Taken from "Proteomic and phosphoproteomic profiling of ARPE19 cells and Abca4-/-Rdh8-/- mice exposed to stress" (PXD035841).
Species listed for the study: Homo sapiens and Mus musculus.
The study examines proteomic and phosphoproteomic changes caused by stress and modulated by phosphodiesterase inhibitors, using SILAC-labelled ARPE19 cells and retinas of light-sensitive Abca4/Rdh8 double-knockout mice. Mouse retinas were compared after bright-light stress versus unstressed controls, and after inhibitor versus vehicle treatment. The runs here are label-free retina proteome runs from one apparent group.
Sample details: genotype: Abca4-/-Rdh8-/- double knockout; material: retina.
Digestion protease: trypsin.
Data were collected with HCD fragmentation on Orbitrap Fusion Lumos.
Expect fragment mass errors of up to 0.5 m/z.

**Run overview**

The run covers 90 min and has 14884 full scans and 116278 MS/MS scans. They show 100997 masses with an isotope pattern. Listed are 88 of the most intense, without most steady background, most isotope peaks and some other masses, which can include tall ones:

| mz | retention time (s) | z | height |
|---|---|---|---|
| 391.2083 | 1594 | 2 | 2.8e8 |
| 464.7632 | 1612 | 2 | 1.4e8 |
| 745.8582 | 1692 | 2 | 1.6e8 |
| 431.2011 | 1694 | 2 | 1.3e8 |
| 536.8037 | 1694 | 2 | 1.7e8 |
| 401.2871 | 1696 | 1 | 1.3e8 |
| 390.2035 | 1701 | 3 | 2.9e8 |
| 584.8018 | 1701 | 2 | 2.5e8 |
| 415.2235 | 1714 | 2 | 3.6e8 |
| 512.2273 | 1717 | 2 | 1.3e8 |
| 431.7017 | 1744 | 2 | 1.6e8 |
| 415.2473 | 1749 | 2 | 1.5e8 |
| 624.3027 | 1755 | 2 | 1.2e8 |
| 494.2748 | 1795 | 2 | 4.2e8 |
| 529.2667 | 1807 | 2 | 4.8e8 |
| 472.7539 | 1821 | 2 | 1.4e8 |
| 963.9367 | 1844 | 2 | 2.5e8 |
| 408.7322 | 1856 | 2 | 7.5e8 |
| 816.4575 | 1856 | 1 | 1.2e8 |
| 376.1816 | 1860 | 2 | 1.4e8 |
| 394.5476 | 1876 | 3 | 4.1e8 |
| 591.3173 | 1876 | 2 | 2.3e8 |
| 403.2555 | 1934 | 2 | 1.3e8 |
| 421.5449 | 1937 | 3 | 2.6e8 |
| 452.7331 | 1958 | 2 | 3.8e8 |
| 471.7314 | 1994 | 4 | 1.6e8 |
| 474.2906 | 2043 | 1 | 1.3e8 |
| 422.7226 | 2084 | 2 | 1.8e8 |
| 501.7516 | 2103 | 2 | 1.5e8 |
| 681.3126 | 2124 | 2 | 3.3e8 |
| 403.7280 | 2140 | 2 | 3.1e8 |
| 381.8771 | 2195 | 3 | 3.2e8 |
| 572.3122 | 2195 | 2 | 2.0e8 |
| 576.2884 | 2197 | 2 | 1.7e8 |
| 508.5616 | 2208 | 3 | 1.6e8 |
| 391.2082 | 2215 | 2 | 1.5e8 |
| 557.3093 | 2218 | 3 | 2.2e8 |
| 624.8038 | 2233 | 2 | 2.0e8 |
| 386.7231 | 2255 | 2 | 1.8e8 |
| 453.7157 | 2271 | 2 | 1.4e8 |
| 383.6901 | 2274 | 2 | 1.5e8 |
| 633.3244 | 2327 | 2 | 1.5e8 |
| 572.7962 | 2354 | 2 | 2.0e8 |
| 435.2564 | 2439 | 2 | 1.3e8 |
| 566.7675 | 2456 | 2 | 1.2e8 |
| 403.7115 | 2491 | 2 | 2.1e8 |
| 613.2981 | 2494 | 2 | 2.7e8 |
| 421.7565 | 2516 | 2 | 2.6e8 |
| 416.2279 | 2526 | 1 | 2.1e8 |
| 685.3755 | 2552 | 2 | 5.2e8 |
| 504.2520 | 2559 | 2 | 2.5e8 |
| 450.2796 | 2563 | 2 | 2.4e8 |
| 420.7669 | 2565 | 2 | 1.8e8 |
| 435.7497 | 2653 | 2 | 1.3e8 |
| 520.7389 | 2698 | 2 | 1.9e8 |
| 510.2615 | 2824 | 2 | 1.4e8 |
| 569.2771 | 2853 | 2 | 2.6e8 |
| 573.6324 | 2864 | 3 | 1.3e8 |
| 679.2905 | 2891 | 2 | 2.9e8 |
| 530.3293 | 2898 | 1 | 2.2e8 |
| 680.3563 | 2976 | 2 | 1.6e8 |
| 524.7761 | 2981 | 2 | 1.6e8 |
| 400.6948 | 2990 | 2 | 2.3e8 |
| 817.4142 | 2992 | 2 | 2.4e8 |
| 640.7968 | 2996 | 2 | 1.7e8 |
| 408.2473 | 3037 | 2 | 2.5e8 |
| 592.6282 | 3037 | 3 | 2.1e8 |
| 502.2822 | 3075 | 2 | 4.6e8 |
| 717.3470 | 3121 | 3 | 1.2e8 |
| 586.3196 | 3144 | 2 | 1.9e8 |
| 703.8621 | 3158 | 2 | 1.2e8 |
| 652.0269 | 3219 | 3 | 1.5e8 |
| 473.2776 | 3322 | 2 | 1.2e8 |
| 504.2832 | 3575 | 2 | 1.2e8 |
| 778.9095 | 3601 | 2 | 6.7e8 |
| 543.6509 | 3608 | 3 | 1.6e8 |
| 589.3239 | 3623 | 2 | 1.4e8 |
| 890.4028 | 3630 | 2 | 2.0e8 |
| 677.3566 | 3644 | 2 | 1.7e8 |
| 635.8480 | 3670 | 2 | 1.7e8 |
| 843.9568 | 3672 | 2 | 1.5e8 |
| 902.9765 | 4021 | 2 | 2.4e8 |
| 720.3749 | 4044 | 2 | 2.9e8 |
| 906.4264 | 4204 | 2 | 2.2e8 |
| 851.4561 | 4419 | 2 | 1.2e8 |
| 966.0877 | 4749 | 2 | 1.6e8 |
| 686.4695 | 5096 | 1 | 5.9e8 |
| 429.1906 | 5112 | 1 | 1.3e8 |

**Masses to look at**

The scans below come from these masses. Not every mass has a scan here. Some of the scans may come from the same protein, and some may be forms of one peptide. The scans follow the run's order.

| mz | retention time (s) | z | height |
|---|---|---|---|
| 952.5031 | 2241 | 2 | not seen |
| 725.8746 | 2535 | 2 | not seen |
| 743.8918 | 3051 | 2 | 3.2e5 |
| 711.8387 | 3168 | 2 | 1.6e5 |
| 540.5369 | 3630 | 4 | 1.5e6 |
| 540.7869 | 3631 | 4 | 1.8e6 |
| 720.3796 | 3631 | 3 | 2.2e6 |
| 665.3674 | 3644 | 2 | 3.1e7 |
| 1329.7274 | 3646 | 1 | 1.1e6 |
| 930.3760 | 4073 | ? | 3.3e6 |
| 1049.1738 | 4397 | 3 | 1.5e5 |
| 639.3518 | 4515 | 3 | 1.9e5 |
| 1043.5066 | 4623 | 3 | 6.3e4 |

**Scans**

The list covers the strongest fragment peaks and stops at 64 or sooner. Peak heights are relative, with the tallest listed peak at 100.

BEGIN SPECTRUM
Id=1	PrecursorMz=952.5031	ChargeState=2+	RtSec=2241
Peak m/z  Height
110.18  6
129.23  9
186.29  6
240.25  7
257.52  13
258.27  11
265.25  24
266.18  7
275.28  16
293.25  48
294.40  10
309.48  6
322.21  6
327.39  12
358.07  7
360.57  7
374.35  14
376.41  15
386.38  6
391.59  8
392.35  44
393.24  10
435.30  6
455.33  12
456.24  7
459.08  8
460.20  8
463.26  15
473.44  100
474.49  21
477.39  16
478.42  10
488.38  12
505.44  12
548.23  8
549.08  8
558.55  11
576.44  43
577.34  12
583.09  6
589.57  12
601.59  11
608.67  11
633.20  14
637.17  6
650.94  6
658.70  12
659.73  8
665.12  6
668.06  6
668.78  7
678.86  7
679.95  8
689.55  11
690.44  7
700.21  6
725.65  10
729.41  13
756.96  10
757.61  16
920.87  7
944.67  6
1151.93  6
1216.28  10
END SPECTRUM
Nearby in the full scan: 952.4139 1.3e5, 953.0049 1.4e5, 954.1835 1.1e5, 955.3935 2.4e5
Fragment ions:
m/z 110.18: H immonium
m/z 129.23: y1-H2O+
m/z 258.27: y2-NH3+
m/z 265.25: a2+
m/z 275.28: y2+ or b2-H2O+
m/z 293.25: b2+
m/z 374.35: b3-H2O+
m/z 376.41: y3+
m/z 392.35: b3+
m/z 393.24: b3+ iso1
m/z 455.33: y4-H2O+
m/z 473.44: y4+
m/z 474.49: y4+ iso1
m/z 477.39: a4+
m/z 488.38: b4-NH3+
m/z 505.44: b4+
m/z 558.55: b5-H2O+
m/z 576.44: b5+
m/z 577.34: b5+ iso1
m/z 601.59: y5+
m/z 608.67: y11++
m/z 658.70: y6+
m/z 665.12: y12++
m/z 689.55: b6+
Sequence: EYVIALHM[+15.9949]TTAGKPTQK [99%]
From: Recoverin (Rcvrn, P34057)

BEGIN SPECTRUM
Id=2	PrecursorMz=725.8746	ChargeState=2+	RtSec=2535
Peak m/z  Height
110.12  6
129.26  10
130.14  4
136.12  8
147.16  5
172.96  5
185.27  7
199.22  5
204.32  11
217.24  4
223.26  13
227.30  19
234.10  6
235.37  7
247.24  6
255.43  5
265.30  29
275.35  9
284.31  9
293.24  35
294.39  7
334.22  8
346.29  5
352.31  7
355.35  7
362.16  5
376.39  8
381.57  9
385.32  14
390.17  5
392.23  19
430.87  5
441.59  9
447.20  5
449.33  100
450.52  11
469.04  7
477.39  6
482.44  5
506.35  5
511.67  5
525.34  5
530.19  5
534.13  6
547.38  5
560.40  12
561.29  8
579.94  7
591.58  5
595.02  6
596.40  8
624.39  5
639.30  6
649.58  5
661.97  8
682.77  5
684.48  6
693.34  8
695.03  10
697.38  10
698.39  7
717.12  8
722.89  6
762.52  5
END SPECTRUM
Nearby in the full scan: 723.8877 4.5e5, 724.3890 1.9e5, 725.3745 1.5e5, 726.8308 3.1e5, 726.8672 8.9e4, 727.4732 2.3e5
Fragment ions:
m/z 110.12: H immonium
m/z 129.26: y1-H2O+
m/z 136.12: Y immonium
m/z 147.16: y1+
m/z 204.32: y2+
m/z 265.30: a2+
m/z 275.35: y3+
m/z 293.24: b2+
m/z 376.39: y4+
m/z 381.57: y7++
m/z 392.23: b3+
m/z 624.39: y6+
Sequence: EYVIALHM[+15.9949]TTAGK via the M+1 peak [98%]
From: Recoverin (Rcvrn, P34057)

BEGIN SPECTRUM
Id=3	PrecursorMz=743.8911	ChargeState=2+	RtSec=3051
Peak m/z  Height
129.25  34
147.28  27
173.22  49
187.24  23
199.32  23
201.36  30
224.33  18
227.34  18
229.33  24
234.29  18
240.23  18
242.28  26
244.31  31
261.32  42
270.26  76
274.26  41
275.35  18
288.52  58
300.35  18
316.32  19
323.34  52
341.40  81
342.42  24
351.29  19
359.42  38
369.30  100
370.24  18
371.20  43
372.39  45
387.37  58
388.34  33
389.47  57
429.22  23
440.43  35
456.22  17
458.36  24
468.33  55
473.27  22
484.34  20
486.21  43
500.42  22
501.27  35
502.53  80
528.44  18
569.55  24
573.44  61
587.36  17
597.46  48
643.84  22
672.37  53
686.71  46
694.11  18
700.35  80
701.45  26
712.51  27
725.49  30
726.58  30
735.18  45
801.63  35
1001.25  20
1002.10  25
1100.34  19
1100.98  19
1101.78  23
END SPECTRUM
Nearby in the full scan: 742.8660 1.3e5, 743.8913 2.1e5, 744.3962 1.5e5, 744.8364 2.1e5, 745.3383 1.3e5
Fragment ions:
m/z 129.25: y1-H2O+
m/z 147.28: y1+
m/z 187.24: b2+
m/z 261.32: y2+
m/z 270.26: b3-H2O+
m/z 288.52: b3+
m/z 369.30: b4-H2O+
m/z 370.24: b4-H2O+ iso1
m/z 387.37: b4+
m/z 389.47: y3+
m/z 458.36: a5+
m/z 468.33: b5-H2O+
m/z 484.34: y4-H2O+
m/z 486.21: b5+
m/z 502.53: y4+
m/z 573.44: y5+
m/z 587.36: a6+
m/z 597.46: b6-H2O+
m/z 672.37: y6+
m/z 735.18: parent-H2O++
m/z 801.63: y7+
m/z 1100.98: y10+
Sequence: EGTVVEAEVALQNK [99%]
From: Nucleoredoxin-like protein 2 (Nxnl2, Q9D531)

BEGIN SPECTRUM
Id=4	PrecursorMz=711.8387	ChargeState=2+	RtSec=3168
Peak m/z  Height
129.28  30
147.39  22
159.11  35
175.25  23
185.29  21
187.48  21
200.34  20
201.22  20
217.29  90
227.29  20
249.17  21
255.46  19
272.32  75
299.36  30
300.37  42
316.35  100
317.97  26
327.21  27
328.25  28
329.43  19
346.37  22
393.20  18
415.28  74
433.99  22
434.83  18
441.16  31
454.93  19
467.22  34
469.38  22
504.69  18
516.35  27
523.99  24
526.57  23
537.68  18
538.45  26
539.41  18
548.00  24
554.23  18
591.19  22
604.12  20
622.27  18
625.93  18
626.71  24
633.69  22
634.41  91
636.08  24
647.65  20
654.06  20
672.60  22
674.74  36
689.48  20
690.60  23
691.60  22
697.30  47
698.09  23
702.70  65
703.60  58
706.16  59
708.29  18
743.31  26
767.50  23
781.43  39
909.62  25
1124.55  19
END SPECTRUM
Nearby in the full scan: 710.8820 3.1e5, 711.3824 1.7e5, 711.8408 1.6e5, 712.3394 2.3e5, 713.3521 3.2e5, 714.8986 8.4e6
Fragment ions:
m/z 175.25: y1+
m/z 217.29: b2+
m/z 316.35: b3+
m/z 415.28: b4+
m/z 604.12: y10++
m/z 634.41: y5+
m/z 702.70: parent-H2O++
m/z 781.43: y6+
m/z 909.62: y7+
Sequence: SEVVVQFPC[+57.0215]SDR [99%]
From: Retinoid isomerohydrolase (Rpe65, Q91ZQ5)

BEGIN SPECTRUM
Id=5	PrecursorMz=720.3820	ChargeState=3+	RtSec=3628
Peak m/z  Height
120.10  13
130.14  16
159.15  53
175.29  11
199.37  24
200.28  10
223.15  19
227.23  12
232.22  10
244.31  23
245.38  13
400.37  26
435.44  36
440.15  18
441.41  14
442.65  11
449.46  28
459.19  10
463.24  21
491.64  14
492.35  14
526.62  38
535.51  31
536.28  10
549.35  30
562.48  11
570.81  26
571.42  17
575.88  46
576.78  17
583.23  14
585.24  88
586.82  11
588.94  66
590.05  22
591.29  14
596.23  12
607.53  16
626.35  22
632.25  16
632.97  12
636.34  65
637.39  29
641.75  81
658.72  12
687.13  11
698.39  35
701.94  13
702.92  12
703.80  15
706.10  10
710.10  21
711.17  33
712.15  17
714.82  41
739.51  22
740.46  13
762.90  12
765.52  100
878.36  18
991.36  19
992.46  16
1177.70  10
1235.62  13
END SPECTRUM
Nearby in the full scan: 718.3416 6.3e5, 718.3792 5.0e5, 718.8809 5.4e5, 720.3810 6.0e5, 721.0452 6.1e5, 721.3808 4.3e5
Fragment ions:
m/z 159.15: W immonium
m/z 175.29: y1+
m/z 400.37: b3+
m/z 435.44: y3+
m/z 526.62: b9-H2O++
m/z 535.51: b9++
m/z 549.35: y4+
m/z 575.88: b15+++ or b10-H2O++
m/z 585.24: b10++
m/z 626.35: b5+
m/z 636.34: y5+
m/z 637.39: y5+ iso1
m/z 641.75: b11++
m/z 698.39: b12++
m/z 711.17: y12++
m/z 714.82: parent-H2O+++
m/z 739.51: b6+
m/z 740.46: b6+ iso1
m/z 762.90: b13++
m/z 765.52: y6+
m/z 878.36: y7+
m/z 991.36: y8+
m/z 1177.70: y10+
Sequence: RKDPELWGSVLLESNPYR [99%]
From: Clathrin heavy chain 1 (Cltc, Q68FD5)

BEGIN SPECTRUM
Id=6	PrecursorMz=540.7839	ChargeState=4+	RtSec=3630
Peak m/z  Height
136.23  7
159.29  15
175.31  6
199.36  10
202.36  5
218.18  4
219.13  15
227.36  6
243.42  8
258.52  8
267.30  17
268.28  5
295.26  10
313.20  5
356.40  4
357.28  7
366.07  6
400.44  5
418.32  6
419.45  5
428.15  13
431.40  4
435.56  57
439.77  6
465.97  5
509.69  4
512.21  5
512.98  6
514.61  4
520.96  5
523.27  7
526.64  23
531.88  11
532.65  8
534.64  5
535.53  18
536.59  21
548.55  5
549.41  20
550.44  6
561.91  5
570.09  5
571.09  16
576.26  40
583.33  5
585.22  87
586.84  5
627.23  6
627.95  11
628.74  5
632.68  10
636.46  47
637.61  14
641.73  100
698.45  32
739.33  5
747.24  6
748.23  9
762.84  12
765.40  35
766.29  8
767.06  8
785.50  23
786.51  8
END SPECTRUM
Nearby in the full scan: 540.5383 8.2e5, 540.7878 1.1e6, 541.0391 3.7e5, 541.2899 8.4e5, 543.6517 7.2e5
Fragment ions: nothing assigned
Sequence: not identified

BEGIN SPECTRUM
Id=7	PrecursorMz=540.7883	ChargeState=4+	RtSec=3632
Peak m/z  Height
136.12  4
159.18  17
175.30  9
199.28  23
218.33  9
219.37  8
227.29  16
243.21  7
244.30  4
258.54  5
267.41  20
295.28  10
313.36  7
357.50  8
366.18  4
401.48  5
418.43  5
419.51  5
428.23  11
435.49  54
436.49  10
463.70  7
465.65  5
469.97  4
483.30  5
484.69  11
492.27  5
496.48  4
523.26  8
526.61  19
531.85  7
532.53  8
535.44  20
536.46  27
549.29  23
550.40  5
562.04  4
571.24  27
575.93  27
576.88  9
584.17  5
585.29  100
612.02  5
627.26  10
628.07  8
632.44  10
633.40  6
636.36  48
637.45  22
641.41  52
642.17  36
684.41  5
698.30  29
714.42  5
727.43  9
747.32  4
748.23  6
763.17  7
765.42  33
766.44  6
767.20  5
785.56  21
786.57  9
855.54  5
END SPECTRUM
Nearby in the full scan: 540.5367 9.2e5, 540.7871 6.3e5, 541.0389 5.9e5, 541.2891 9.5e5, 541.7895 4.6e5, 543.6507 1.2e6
Fragment ions:
m/z 136.12: Y immonium
m/z 159.18: W immonium
m/z 175.30: y1+
m/z 218.33: y3++
m/z 357.50: b9+++
m/z 428.23: b11+++
m/z 435.49: y3+
m/z 436.49: y3+ iso1
m/z 496.48: y8++
m/z 535.44: b9++
m/z 536.46: parent-H2O++++
m/z 549.29: y4+
m/z 550.40: y4+ iso1
m/z 575.93: b10-H2O++ or b15+++
m/z 585.29: b10++
m/z 632.44: b11-H2O++
m/z 636.36: y5+
m/z 637.45: y5+ iso1
m/z 641.41: b11++
m/z 698.30: b12++
m/z 747.32: y6-H2O+
m/z 765.42: y6+
m/z 766.44: y6+ iso1
Sequence: RKDPELWGSVLLESNPYR via the M+1 peak [85%] / another sequence or form [15%]
From: Clathrin heavy chain 1 (Cltc, Q68FD5)

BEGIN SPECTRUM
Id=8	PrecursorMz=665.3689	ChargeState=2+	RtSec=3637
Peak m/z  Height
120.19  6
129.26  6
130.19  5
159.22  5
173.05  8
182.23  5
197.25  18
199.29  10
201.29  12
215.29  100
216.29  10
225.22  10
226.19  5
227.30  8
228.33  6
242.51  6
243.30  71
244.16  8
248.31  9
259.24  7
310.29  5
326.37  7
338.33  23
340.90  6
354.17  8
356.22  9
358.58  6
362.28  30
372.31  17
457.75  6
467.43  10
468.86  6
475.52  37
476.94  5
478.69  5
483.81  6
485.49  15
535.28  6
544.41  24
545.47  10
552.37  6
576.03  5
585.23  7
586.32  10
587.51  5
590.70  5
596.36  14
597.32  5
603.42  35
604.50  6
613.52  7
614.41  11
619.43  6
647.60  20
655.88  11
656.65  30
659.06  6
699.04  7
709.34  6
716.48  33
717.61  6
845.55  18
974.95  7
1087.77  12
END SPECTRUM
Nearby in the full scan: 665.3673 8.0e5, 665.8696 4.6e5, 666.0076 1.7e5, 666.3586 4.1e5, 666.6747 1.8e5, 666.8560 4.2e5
Fragment ions:
m/z 129.26: y1-H2O+
m/z 215.29: a2+
m/z 225.22: b2-H2O+
m/z 243.30: b2+
m/z 248.31: y2+
m/z 338.33: b3-H2O+
m/z 356.22: b3+
m/z 362.28: y3+
m/z 467.43: b4-H2O+
m/z 475.52: y4+
m/z 485.49: b4+
m/z 544.41: y9++
m/z 596.36: b5-H2O+
m/z 597.32: b5-H2O+ iso1
m/z 603.42: y5+
m/z 604.50: y5+ iso1
m/z 614.41: b5+
m/z 656.65: parent-H2O++
m/z 716.48: y6+
m/z 717.61: y6+ iso1
m/z 845.55: y7+
m/z 1087.77: y9+
Sequence: EILEELQLNTK [99%]
From: Recoverin (Rcvrn, P34057)

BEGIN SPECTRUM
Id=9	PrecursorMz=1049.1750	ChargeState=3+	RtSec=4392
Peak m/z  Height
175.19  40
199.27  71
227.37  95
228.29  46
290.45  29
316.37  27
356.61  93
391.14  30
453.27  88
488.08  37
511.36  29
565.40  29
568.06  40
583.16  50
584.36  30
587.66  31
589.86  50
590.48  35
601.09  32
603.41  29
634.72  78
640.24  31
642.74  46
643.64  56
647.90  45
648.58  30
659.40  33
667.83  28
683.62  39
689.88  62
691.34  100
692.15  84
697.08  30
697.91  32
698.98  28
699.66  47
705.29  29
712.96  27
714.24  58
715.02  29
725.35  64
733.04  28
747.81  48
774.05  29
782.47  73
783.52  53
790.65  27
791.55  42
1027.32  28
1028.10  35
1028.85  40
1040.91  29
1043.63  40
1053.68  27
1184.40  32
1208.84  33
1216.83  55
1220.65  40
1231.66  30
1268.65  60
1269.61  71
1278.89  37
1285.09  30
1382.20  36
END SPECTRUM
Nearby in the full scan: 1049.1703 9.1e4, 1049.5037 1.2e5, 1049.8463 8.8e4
Fragment ions:
m/z 175.19: y1+
m/z 199.27: a2+
m/z 227.37: b2+ or y3++
m/z 290.45: y2+
m/z 453.27: y3+
m/z 590.48: y4+
m/z 691.34: y5+
m/z 714.24: b6+
m/z 725.35: b13++
m/z 782.47: b14++
m/z 791.55: y13++
m/z 1053.68: b9+
Sequence: LLEMNLMHAPQVADAILGNQM[+15.9949]FTHYDR via the M+1 peak [50%] / LLEMNLMHAPQ[+0.9840]VADAILGNQM[+15.9949]FTHYDR [15%] / LLEMNLMHAPQVADAILGN[+0.9840]QM[+15.9949]FTHYDR [10%] / LLEMNLMHAPQVADAILGNQ[+0.9840]M[+15.9949]FTHYDR [10%] / another sequence or form [15%]
From: Clathrin heavy chain 1 (Cltc, Q68FD5)

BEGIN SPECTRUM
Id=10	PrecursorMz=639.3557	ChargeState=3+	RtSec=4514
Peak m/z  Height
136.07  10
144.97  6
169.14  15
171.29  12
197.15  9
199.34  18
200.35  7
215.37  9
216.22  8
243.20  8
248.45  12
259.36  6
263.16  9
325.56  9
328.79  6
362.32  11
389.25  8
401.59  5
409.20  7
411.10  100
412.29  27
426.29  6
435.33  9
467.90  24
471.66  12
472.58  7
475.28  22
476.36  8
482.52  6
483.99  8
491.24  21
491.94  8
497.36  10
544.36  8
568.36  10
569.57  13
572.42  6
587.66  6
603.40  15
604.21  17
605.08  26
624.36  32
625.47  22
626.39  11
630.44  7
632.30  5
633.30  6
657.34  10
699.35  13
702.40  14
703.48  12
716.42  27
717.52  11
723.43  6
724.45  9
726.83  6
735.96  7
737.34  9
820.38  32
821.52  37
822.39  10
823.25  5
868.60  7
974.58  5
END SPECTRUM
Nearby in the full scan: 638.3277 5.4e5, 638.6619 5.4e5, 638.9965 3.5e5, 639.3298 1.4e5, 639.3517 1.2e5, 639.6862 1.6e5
Relative to scan 8, this peptide measures about 586.32 Da heavier. Shared peaks include scan 8's y2+, y3+, y4+, y5+ and y9++.
Fragment ions:
m/z 144.97: b2+
m/z 248.45: y2+
m/z 362.32: y3+
m/z 475.28: y4+
m/z 476.36: y4+ iso1
m/z 544.36: y9++
m/z 603.40: y5+
m/z 657.34: b12++
m/z 699.35: b7-NH3+ or y6-NH3+
m/z 716.42: y6+ or b7+
m/z 974.58: y8+
Sequence: SGALSK[+43.0058]EILEELQLNTK [90%]
From: Recoverin (Rcvrn, P34057)

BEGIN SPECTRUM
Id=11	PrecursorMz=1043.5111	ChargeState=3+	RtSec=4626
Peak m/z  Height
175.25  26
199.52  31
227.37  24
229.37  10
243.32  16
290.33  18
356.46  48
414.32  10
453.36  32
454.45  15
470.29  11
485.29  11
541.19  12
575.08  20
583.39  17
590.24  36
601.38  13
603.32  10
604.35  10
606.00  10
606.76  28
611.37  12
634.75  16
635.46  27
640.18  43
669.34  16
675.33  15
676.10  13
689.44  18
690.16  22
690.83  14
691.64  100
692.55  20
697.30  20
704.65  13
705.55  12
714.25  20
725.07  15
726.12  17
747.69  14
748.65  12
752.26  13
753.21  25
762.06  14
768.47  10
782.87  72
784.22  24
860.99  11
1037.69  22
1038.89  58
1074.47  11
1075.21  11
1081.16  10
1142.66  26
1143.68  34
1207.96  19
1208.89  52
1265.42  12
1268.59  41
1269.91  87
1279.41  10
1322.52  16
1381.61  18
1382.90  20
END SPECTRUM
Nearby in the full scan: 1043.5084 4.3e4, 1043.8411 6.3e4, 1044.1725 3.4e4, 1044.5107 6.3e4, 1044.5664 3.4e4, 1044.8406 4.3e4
Fragment ions:
m/z 175.25: y1+
m/z 199.52: a2+
m/z 227.37: b2+ or y3++
m/z 290.33: y2+
m/z 356.46: b3+
m/z 453.36: y3+
m/z 583.39: b5-H2O+
m/z 590.24: y4+
m/z 601.38: b5+
m/z 640.18: b11++
m/z 689.44: b12++
m/z 691.64: y5+ or y11++
m/z 725.07: b13++
m/z 782.87: b14++
m/z 1037.69: parent-H2O+++
m/z 1038.89: y18++
m/z 1074.47: y19++
m/z 1142.66: y20++
m/z 1268.59: y10+
m/z 1269.91: b23++
m/z 1381.61: y11+
Sequence: LLEMNLMHAPQVADAILGNQMFTHYDR [99%]
From: Clathrin heavy chain 1 (Cltc, Q68FD5)

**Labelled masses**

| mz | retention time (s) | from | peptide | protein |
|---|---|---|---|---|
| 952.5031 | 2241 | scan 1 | EYVIALHM[+15.9949]TTAGKPTQK | Rcvrn |
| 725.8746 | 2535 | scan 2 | EYVIALHM[+15.9949]TTAGK via the M+1 peak | Rcvrn |
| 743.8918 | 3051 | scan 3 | EGTVVEAEVALQNK | Nxnl2 |
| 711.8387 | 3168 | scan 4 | SEVVVQFPC[+57.0215]SDR | Rpe65 |
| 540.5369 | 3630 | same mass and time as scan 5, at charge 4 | RKDPELWGSVLLESNPYR | Cltc |
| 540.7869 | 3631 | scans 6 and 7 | RKDPELWGSVLLESNPYR via the M+1 peak | Cltc |
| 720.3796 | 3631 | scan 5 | RKDPELWGSVLLESNPYR | Cltc |
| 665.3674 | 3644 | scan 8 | EILEELQLNTK | Rcvrn |
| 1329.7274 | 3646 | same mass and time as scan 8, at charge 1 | EILEELQLNTK | Rcvrn |
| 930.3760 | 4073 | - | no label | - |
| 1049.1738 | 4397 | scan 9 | LLEMNLMHAPQVADAILGNQM[+15.9949]FTHYDR via the M+1 peak (modification uncertain) | Cltc |
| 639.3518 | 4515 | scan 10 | SGALSK[+43.0058]EILEELQLNTK | Rcvrn |
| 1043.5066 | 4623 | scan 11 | LLEMNLMHAPQVADAILGNQMFTHYDR | Cltc |

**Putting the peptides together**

- Scans 1, 2, 8 and 10: 4 peptides of Recoverin (Rcvrn, P34057). These scans cover residues 6-22 and 85-101 of its 202 residues.
- Scans 5, 7, 9 and 11: 2 peptides of Clathrin heavy chain 1 (Cltc, Q68FD5). These scans cover residues 584-610 and 950-967 of its 1675 residues.